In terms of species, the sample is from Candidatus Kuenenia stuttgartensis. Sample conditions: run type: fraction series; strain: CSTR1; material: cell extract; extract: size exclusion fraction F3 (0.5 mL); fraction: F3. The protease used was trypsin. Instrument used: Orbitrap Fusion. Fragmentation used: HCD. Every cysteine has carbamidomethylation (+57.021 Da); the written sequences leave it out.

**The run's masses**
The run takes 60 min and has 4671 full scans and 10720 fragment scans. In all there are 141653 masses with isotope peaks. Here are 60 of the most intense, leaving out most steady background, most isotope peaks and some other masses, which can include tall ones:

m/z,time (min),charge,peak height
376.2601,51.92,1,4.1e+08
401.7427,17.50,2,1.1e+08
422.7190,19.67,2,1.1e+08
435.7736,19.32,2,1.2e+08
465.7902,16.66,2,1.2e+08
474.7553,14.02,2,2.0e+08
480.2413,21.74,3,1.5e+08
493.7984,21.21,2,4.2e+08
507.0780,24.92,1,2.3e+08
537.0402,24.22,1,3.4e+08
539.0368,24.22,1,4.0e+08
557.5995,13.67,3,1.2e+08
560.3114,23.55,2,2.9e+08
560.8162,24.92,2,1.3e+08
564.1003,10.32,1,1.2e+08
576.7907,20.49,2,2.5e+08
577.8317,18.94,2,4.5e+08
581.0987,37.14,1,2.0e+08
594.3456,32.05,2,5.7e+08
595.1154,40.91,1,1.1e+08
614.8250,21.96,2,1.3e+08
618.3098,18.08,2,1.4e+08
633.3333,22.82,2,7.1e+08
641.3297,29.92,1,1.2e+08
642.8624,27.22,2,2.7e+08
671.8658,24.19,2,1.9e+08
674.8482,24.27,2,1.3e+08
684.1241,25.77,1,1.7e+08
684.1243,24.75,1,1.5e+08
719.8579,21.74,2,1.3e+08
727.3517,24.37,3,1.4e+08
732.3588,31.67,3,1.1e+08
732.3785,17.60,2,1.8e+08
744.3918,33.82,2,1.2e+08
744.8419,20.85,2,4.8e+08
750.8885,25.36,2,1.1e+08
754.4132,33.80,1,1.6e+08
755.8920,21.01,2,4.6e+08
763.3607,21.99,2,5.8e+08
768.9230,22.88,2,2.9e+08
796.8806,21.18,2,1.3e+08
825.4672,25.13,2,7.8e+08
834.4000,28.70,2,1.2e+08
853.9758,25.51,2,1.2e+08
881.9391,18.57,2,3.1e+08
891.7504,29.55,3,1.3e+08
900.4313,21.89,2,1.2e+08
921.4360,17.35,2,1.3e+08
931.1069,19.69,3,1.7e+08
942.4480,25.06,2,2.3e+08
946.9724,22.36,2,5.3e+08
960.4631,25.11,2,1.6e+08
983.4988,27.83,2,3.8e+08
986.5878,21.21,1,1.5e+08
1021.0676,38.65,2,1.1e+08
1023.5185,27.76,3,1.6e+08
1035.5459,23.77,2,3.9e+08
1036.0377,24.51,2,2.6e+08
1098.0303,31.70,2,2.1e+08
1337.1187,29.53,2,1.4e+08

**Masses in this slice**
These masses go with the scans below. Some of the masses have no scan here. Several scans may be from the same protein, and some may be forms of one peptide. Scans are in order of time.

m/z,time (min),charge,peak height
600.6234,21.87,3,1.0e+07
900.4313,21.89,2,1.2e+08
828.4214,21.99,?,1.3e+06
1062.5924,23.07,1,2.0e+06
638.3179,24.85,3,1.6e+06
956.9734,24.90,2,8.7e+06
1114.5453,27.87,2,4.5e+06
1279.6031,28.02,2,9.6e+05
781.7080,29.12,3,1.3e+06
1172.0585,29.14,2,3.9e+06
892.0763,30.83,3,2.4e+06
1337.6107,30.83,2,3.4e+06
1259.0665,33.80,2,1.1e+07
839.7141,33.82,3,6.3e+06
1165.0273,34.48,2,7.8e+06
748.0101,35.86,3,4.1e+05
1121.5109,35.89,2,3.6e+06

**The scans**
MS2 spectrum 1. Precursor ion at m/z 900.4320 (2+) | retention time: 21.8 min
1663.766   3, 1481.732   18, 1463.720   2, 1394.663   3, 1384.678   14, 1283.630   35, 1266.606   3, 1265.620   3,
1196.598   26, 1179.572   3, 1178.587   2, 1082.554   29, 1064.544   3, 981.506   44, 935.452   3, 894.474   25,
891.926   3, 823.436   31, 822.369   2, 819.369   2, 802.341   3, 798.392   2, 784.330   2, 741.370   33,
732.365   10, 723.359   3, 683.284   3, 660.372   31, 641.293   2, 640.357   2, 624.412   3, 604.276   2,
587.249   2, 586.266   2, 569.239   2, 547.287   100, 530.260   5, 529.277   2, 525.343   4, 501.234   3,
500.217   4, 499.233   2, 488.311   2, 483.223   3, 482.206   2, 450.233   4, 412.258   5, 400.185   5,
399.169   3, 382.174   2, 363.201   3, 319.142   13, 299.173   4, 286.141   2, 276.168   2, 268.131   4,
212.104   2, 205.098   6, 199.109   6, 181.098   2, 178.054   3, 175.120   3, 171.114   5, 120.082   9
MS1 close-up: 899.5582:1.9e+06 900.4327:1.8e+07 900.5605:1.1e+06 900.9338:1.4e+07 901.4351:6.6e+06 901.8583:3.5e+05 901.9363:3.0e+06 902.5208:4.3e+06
Possible sequences:
* FGNPTSNTSAYLPSSTR, probability 0.99
Annotated peaks: y1 +R at 175.120, y2 +T at 276.168, y3 +S at 363.201, y4 +S at 450.233, y5 +P at 547.287, y6 +L at 660.372, y7 +Y at 823.436, y8 +A at 894.474, y9 +S at 981.506, y10 +T at 1082.554, y11 +N at 1196.598, y12 +S at 1283.630, y13 +T at 1384.678, y14 +P at 1481.732, y14^2+ at 741.370, y15^2+ +N at 798.392, b2 +FG at 205.098, b3 +N at 319.142, b6 +PTS at 604.276, b8 +NT at 819.369, y5-H2O at 529.277, y5-NH3 at 530.260, y10-H2O at 1064.544, y11-H2O at 1178.587, y11-NH3 at 1179.572, y12-H2O at 1265.620, y12-NH3 at 1266.606, y14-H2O at 1463.720, y14-H2O^2+ at 732.365, b4-NH3 at 399.169, b5-H2O at 499.233, b5-NH3 at 500.217, b6-H2O at 586.266, b6-NH3 at 587.249, b8-NH3 at 802.341, parent-NH3^2+ at 891.926, internal PT-CO at 171.114, internal PT-H2O at 181.098, internal PT at 199.109, internal NP at 212.104, internal PTS-H2O at 268.131, internal PTS at 286.141, internal NPTS at 400.185, internal PTSNT at 501.234, imm(F) at 120.082

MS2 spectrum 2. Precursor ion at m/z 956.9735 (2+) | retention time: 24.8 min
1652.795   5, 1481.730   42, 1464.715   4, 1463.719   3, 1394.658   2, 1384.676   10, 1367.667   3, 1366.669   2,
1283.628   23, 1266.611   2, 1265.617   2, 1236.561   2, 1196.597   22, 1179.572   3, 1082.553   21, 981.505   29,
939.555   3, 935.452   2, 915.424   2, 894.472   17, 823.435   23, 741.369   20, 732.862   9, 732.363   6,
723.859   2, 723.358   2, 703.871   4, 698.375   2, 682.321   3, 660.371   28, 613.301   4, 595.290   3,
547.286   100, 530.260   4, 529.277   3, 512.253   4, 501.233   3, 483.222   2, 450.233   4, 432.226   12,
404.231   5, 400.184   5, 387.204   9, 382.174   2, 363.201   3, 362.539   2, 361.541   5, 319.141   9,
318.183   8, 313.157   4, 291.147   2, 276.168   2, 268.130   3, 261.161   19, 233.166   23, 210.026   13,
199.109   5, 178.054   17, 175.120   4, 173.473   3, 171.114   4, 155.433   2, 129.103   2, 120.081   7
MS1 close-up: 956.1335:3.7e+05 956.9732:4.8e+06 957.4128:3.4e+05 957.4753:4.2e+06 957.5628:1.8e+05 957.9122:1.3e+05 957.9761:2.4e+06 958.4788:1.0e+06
Compared with scan 1, this peptide measures about 113.08 Da heavier. The peaks in common include scan 1's y8, y9, y10, y11, y12, y13, y14 and y14^2+. Moved by the same mass: scan 1's b2 to 318.183 (b3 here), b3 to 432.226 (b4 here).
Possible sequences:
* LFGNPTSNTSAYLPSSTR, probability 0.99
Annotated peaks: y1 +R at 175.120, y2 +T at 276.168, y3 +S at 363.201, y4 +S at 450.233, y5 +P at 547.286, y6 +L at 660.371, y7 +Y at 823.435, y8 +A at 894.472, y9 +S at 981.505, y10 +T at 1082.553, y11 +N at 1196.597, y12 +S at 1283.628, y13 +T at 1384.676, y14 +P at 1481.730, y14^2+ at 741.369, y16 +GN at 1652.795, b2 +LF at 261.161, b3 +G at 318.183, b4 +N at 432.226, b5 +P at 529.277, b13 at 1366.669, b14 +P at 1463.719, y5-NH3 at 530.260, y11-NH3 at 1179.572, y12-H2O at 1265.617, y12-NH3 at 1266.611, y14-NH3 at 1464.715, y14-H2O^2+ at 732.363, y14-NH3^2+ at 732.862, b5-NH3 at 512.253, b6-NH3 at 613.301, b9-NH3 at 915.424, b12-NH3 at 1236.561, a2 at 233.166, a4 at 404.231, internal PT-CO at 171.114, internal PT at 199.109, internal FGN at 319.141, internal NPTS at 400.184, internal PTSNT at 501.233, imm(F) at 120.081, b13 M+1 at 1367.667

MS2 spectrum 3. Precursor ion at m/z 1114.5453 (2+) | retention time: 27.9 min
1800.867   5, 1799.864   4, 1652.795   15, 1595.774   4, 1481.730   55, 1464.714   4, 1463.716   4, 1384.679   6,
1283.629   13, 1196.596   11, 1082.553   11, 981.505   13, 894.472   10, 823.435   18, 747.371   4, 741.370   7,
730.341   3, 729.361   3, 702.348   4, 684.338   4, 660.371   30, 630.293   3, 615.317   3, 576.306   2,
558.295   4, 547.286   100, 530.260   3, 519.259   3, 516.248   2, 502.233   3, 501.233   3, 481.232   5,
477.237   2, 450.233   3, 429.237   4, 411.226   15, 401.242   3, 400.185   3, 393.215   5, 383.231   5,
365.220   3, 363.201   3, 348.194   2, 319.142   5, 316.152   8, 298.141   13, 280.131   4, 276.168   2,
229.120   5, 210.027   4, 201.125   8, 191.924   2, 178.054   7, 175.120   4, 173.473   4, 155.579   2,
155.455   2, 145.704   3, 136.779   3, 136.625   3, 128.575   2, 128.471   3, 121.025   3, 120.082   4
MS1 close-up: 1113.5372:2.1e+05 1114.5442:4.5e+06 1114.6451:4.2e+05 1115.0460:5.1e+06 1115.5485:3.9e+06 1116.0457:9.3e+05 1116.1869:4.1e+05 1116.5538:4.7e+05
Against scan 2, this peptide measures about 315.14 Da heavier. Shared peaks include that scan's y9, y10, y11, y12, y13, y14, y14^2+ and y16. Shifted by that mass: scan 2's b2 to 576.306 (b5 here), b4 to 747.371 (b7 here).
Possible sequences:
* EVSLFGNPTSNTSAYLPSSTR, probability 0.99
Annotated peaks: y1 +R at 175.120, y2 +T at 276.168, y3 +S at 363.201, y4 +S at 450.233, y5 +P at 547.286, y6 +L at 660.371, y7 +Y at 823.435, y8 +A at 894.472, y9 +S at 981.505, y10 +T at 1082.553, y11 +N at 1196.596, y12 +S at 1283.629, y13 +T at 1384.679, y14 +P at 1481.730, y14^2+ at 741.370, y15 +N at 1595.774, y16 +G at 1652.795, y17 +F at 1799.864, b2 +EV at 229.120, b3 +S at 316.152, b4 +L at 429.237, b5 +F at 576.306, b7 +GN at 747.371, y5-NH3 at 530.260, y14-H2O at 1463.716, y14-NH3 at 1464.714, b3-H2O at 298.141, b4-H2O at 411.226, b5-H2O at 558.295, b6-H2O at 615.317, b7-H2O at 729.361, b7-NH3 at 730.341, a2 at 201.125, a4 at 401.242, internal FGN at 319.142, internal SLF at 348.194, internal NPTS at 400.185, internal PTSNT at 501.233, imm(F) at 120.082, y17 M+1 at 1800.867

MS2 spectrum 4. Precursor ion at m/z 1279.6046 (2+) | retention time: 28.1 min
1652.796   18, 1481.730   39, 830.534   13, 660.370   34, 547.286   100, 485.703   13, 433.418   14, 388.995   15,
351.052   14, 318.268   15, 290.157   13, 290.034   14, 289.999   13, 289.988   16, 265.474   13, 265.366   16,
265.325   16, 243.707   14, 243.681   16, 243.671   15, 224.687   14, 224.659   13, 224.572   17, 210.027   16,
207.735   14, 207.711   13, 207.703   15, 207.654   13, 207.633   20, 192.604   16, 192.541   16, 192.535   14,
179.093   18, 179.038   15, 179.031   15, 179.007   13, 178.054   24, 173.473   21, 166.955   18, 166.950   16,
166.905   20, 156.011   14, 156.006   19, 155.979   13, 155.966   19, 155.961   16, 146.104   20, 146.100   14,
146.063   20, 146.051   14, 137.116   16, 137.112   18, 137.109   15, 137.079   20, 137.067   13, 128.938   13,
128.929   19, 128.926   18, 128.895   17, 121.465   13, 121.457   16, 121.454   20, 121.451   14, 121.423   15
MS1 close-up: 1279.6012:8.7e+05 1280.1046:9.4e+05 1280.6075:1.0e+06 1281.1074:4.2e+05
Relative to scan 3, this peptide measures about 330.12 Da heavier. Shared peaks include that scan's y5, y6, y14 and y16.
Possible sequences:
* TNDEVSLFGNPTSNTSAYLPSSTR, probability 0.60
Annotated peaks: y5 at 547.286, y6 +L at 660.370, y14 at 1481.730, y16 +GN at 1652.796

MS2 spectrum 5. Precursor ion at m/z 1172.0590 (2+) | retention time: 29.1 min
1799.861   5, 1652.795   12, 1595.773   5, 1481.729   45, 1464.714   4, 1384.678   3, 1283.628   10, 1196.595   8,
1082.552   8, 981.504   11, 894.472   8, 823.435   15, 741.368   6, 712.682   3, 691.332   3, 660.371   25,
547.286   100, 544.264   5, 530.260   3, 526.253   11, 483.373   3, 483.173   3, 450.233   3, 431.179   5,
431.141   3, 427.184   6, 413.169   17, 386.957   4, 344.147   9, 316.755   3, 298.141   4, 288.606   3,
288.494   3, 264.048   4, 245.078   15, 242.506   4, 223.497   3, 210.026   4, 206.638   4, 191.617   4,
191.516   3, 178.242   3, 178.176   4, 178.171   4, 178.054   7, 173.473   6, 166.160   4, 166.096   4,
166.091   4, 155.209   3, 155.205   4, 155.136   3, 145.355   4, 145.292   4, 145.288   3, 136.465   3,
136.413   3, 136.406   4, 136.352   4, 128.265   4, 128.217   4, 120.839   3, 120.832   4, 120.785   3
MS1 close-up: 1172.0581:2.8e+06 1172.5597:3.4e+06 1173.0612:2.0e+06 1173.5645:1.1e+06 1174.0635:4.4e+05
Relative to scan 3, the neutral mass is about 115.03 Da heavier. Shared peaks include that scan's y11, y12, y13, y14, y14^2+, y15, y16 and y17. Moved by the same mass: scan 3's b2 to 344.147 (b3 here), b3 to 431.179 (b4 here), b4 to 544.264 (b5 here), b5 to 691.332 (b6 here).
Possible sequences:
* DEVSLFGNPTSNTSAYLPSSTR, probability 0.99
Annotated peaks: y4 at 450.233, y5 +P at 547.286, y6 +L at 660.371, y7 +Y at 823.435, y8 +A at 894.472, y9 +S at 981.504, y10 +T at 1082.552, y11 +N at 1196.595, y12 +S at 1283.628, y13 +T at 1384.678, y14 +P at 1481.729, y14^2+ at 741.368, y15 +N at 1595.773, y16 +G at 1652.795, y17 +F at 1799.861, b2 +DE at 245.078, b3 +V at 344.147, b4 +S at 431.179, b5 +L at 544.264, b6 +F at 691.332, y5-NH3 at 530.260, y14-NH3 at 1464.714, b4-H2O at 413.169, b5-H2O at 526.253

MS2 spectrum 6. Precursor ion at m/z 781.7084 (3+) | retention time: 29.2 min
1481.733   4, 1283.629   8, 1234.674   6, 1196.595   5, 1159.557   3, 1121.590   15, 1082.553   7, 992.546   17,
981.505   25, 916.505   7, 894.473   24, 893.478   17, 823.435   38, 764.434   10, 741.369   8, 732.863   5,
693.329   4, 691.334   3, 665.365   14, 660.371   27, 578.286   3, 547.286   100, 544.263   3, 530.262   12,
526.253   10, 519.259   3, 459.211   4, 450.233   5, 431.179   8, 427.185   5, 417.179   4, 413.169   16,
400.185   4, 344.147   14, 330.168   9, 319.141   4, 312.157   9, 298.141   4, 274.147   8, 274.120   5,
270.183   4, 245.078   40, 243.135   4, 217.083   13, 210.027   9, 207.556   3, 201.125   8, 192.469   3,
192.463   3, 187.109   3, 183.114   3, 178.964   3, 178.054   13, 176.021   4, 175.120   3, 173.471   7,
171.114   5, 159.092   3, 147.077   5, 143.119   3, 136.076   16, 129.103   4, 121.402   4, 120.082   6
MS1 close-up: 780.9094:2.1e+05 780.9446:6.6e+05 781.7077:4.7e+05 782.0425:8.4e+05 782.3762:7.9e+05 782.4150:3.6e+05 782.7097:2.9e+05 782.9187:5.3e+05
Same neutral mass as scan 5, in a different charge state and at about the same time. Shared peaks include scan 5's y7, y8, y9, y10, y11, y12, y14 and y14^2+.
Possible sequences:
* DEVSLFGNPTSNTSAYLPSSTR, probability 0.99
Annotated peaks: y1 +R at 175.120, y4 +SST at 450.233, y5 +P at 547.286, y5^2+ at 274.147, y6 +L at 660.371, y7 +Y at 823.435, y8 +A at 894.473, y9 +S at 981.505, y10 +T at 1082.553, y11 +N at 1196.595, y12 +S at 1283.629, y14 +PT at 1481.733, y14^2+ at 741.369, b2 +DE at 245.078, b3 +V at 344.147, b4 +S at 431.179, b5 +L at 544.263, b6 +F at 691.334, y5-NH3 at 530.262, y14-NH3^2+ at 732.863, b4-H2O at 413.169, b5-H2O at 526.253, a2 at 217.083, internal SL-H2O at 183.114, internal VS at 187.109, internal SL at 201.125, internal FGN at 319.141, internal NPTS at 400.185, imm(F) at 120.082, imm(Y) at 136.076

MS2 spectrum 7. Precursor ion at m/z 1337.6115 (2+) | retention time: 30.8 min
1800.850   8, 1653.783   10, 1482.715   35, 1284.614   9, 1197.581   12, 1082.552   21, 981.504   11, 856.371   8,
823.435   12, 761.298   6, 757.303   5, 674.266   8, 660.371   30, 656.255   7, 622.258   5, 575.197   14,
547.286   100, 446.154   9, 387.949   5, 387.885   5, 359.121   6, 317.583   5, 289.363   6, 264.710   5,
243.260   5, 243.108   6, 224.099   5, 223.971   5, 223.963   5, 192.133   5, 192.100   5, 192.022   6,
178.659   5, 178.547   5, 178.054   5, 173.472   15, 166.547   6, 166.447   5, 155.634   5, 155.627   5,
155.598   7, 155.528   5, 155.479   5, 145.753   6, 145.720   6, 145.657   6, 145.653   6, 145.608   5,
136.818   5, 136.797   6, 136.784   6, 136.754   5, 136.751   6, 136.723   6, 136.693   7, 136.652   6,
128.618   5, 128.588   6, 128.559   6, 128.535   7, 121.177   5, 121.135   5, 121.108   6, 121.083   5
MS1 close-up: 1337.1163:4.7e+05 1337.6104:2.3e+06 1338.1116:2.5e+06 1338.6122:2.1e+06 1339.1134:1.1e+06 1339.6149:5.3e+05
Compared with scan 5, this peptide measures about 331.11 Da heavier. The peaks in common include scan 5's y5, y6, y7, y9 and y10.
Possible sequences:
* DTNDEVSLFGNPTSN(deam)TSAYLPSSTR, probability 0.99
Annotated peaks: y5 at 547.286, y6 +L at 660.371, y7 +Y at 823.435, y9 +SA at 981.504, y10 +T at 1082.552, y11 +N(deam) at 1197.581, y12 +S at 1284.614, y14 +PT at 1482.715, y16 +GN at 1653.783, y17 +F at 1800.850, b4 at 446.154, b5 +E at 575.197, b6 +V at 674.266, b7 +S at 761.298, b6-H2O at 656.255, b8-H2O at 856.371, internal NDE at 359.121

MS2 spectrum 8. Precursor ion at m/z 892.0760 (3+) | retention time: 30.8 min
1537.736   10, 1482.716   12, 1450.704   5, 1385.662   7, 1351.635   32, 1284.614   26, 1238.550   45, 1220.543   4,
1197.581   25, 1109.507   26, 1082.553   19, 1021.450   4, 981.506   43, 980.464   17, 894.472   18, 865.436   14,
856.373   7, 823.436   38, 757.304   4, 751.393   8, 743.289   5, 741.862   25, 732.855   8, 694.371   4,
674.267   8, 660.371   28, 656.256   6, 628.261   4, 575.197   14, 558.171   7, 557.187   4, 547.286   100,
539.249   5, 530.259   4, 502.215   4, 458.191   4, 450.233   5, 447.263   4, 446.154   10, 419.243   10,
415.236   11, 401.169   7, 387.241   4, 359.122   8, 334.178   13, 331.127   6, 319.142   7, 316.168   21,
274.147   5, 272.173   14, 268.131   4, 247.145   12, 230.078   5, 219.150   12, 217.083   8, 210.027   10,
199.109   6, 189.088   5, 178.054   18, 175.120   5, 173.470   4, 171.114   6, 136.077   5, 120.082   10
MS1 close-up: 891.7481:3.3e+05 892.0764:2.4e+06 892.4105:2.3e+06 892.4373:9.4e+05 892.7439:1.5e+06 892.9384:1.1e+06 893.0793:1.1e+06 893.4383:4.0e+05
The same neutral mass as scan 7, in a different charge state and at about the same time. Recurring here: scan 7's y5, y6, y7, y9, y10, y11, y12 and y14.
Possible sequences:
* DTNDEVSLFGNPTSN(deam)TSAYLPSSTR, probability 0.99
Annotated peaks: y1 +R at 175.120, y4 +SST at 450.233, y5 +P at 547.286, y5^2+ at 274.147, y6 +L at 660.371, y7 +Y at 823.436, y8 +A at 894.472, y9 +S at 981.506, y10 +T at 1082.553, y11 +N(deam) at 1197.581, y12 +S at 1284.614, y13 +T at 1385.662, y14 +P at 1482.716, y14^2+ at 741.862, b2 +DT at 217.083, b3 +N at 331.127, b4 +D at 446.154, b5 +E at 575.197, b6 +V at 674.267, b9 +SLF at 1021.450, y5-NH3 at 530.259, y14-H2O^2+ at 732.855, b5-H2O at 557.187, b5-NH3 at 558.171, b6-H2O at 656.256, b7-H2O at 743.289, b8-H2O at 856.373, a2 at 189.088, internal PT-CO at 171.114, internal PT at 199.109, internal ND at 230.078, internal FGN at 319.142, internal NDE at 359.122, internal PTSN(deam) at 401.169, internal VSLF at 447.263, internal NDEV at 458.191, internal PTSN(deam)T at 502.215, imm(F) at 120.082, imm(Y) at 136.077

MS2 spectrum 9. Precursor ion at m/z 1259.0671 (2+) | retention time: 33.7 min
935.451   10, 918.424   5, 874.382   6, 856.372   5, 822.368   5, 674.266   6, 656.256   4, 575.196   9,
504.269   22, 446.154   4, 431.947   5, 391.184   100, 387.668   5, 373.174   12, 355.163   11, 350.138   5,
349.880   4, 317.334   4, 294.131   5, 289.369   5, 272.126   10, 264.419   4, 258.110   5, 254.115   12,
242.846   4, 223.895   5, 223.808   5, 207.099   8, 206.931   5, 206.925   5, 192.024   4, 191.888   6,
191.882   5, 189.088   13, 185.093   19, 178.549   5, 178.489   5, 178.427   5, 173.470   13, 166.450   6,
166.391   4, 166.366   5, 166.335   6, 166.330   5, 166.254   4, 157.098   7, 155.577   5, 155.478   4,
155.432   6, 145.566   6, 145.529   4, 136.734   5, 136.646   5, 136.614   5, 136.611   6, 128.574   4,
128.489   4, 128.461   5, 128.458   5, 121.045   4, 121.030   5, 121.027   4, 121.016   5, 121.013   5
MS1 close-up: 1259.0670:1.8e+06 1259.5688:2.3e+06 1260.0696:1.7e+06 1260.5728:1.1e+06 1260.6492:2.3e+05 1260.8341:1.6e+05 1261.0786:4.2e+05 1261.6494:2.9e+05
Against scan 8, this peptide measures about 157.09 Da lighter. Recurring here: scan 8's b4, b5 and b6.
Possible sequences:
* DTNDEVSLFGNPTSNTSAYLPSST, probability 0.90
Annotated peaks: y2 +ST at 207.099, y3 +S at 294.131, y4 +P at 391.184, y5 +L at 504.269, b4 at 446.154, b5 +E at 575.196, b6 +V at 674.266, b8 +SL at 874.382, y4-H2O at 373.174, b6-H2O at 656.256, b8-H2O at 856.372, a2 at 189.088, internal PSS-H2O at 254.115, internal PSS at 272.126

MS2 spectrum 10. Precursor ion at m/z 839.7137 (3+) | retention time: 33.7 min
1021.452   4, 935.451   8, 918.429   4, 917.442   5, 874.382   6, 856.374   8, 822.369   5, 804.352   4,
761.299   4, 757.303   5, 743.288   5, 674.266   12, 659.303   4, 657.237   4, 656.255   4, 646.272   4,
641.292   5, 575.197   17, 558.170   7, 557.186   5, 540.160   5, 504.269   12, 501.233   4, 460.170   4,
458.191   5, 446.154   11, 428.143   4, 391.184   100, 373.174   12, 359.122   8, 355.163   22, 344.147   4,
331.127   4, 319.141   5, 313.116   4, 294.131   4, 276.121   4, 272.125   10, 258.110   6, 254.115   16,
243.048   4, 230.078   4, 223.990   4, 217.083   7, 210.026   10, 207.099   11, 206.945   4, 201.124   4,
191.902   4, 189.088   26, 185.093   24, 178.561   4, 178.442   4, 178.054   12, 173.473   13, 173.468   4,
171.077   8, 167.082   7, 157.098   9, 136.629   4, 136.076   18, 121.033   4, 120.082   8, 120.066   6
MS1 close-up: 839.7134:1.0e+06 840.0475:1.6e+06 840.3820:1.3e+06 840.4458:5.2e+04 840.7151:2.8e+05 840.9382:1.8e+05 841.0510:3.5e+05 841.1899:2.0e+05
Same neutral mass as scan 9, in a different charge state and at about the same time. The peaks in common include that scan's b4, b5, b6, b8, y2, y3, y4 and y5.
Possible sequences:
* DTNDEVSLFGNPTSNTSAYLPSST, probability 0.99
Annotated peaks: y1 +T at 120.066, y2 +S at 207.099, y3 +S at 294.131, y4 +P at 391.184, y5 +L at 504.269, b2 +DT at 217.083, b3 +N at 331.127, b4 +D at 446.154, b5 +E at 575.197, b6 +V at 674.266, b7 +S at 761.299, b8 +L at 874.382, b9 +F at 1021.452, y3-H2O at 276.121, y4-H2O at 373.174, b3-H2O at 313.116, b4-H2O at 428.143, b5-H2O at 557.186, b5-NH3 at 558.170, b6-H2O at 656.255, b6-NH3 at 657.237, b7-H2O at 743.288, b8-H2O at 856.374, a2 at 189.088, a6 at 646.272, internal PS-CO at 157.098, internal PS-H2O at 167.082, internal PS at 185.093, internal SL at 201.124, internal ND at 230.078, internal PSS-H2O at 254.115, internal PSS at 272.125, internal FGN at 319.141, internal DEV at 344.147, internal NDE at 359.122, internal NDEV at 458.191, internal TNDE at 460.170, internal PTSNT at 501.233, imm(F) at 120.082, imm(Y) at 136.076

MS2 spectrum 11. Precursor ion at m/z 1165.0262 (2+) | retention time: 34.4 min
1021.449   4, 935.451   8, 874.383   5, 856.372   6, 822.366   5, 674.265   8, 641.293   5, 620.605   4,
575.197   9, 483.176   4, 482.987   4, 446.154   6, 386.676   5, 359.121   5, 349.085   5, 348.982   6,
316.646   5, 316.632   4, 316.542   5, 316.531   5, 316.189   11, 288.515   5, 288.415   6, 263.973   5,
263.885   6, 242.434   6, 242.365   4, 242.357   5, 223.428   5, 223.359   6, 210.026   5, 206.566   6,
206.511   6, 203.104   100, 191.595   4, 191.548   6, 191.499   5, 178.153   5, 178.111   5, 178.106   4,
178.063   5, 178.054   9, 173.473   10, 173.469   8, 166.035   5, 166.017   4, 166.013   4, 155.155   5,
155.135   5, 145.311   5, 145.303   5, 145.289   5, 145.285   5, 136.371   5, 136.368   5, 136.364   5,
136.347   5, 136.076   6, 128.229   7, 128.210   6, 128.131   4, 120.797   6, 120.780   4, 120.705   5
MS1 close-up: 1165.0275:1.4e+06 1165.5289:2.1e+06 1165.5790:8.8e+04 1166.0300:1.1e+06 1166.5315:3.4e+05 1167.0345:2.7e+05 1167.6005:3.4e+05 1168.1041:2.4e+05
Relative to scan 10, this peptide measures about 188.08 Da lighter. Recurring here: scan 10's b4, b5, b6, b8 and b9. Moved by the same mass: scan 10's y4 to 203.104 (y2 here), y5 to 316.189 (y3 here).
Possible sequences:
* DTNDEVSLFGNPTSNTSAYLPS, probability 0.90
Annotated peaks: y2 +PS at 203.104, y3 +L at 316.189, b4 at 446.154, b5 +E at 575.197, b6 +V at 674.265, b8 +SL at 874.383, b9 +F at 1021.449, b8-H2O at 856.372, internal NDE at 359.121, imm(Y) at 136.076

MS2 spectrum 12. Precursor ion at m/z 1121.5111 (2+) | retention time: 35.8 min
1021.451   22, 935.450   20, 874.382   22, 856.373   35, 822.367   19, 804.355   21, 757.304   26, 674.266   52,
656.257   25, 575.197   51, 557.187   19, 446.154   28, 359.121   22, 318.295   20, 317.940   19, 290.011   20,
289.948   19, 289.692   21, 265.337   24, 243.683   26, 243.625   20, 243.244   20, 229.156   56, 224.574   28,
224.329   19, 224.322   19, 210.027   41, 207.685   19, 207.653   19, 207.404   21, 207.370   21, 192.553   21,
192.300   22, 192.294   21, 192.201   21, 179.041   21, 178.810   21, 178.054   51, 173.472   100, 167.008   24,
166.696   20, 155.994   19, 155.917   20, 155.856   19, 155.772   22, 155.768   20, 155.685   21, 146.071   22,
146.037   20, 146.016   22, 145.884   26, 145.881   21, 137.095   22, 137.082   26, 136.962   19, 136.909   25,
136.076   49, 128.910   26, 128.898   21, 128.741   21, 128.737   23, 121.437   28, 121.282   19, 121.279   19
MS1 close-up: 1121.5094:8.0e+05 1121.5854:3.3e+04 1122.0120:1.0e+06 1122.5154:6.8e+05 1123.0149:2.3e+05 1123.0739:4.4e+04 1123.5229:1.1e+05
Compared with scan 11, this peptide measures about 87.03 Da lighter. The peaks in common include that scan's b4, b5, b6, b8 and b9. Shifted by that mass: that scan's y3 to 229.156 (y2 here).
Possible sequences:
* DTNDEVSLFGNPTSNTSAYLP, probability 0.90
Annotated peaks: y2 +LP at 229.156, b4 at 446.154, b5 +E at 575.197, b6 +V at 674.266, b8 +SL at 874.382, b9 +F at 1021.451, y9-H2O at 935.450, b5-H2O at 557.187, b6-H2O at 656.257, b8-H2O at 856.373, internal NDE at 359.121, imm(Y) at 136.076

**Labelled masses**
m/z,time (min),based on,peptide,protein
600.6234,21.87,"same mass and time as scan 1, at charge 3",FGNPTSNTSAYLPSSTR,S-layer protein (A0A6G7GLF5)
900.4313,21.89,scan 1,FGNPTSNTSAYLPSSTR,S-layer protein (A0A6G7GLF5)
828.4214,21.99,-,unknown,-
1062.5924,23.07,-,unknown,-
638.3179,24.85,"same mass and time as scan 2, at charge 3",LFGNPTSNTSAYLPSSTR,S-layer protein (A0A6G7GLF5)
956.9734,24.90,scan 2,LFGNPTSNTSAYLPSSTR,S-layer protein (A0A6G7GLF5)
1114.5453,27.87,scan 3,EVSLFGNPTSNTSAYLPSSTR,S-layer protein (A0A6G7GLF5)
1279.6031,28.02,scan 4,TNDEVSLFGNPTSNTSAYLPSSTR (uncertain),"S-layer protein (A0A6G7GLF5), if the peptide is right"
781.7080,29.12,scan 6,DEVSLFGNPTSNTSAYLPSSTR,S-layer protein (A0A6G7GLF5)
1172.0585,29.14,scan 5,DEVSLFGNPTSNTSAYLPSSTR,S-layer protein (A0A6G7GLF5)
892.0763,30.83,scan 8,DTNDEVSLFGNPTSN(deam)TSAYLPSSTR,S-layer protein (A0A6G7GLF5)
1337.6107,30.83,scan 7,DTNDEVSLFGNPTSN(deam)TSAYLPSSTR,S-layer protein (A0A6G7GLF5)
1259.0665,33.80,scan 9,DTNDEVSLFGNPTSNTSAYLPSST,S-layer protein (A0A6G7GLF5)
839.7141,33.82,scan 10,DTNDEVSLFGNPTSNTSAYLPSST,S-layer protein (A0A6G7GLF5)
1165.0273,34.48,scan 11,DTNDEVSLFGNPTSNTSAYLPS,S-layer protein (A0A6G7GLF5)
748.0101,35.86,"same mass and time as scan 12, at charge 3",DTNDEVSLFGNPTSNTSAYLP,S-layer protein (A0A6G7GLF5)
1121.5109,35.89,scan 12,DTNDEVSLFGNPTSNTSAYLP,S-layer protein (A0A6G7GLF5)

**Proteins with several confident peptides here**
- Scans 1, 2, 3, 5, 6, 7, 8, 9, 10, 11 and 12: 8 peptides of S-layer protein (KsCSTR_09970, A0A6G7GLF5, Kuenenia stuttgartiensis). These scans cover residues 394-418 of its 1563 residues. Scan 4 may belong here too.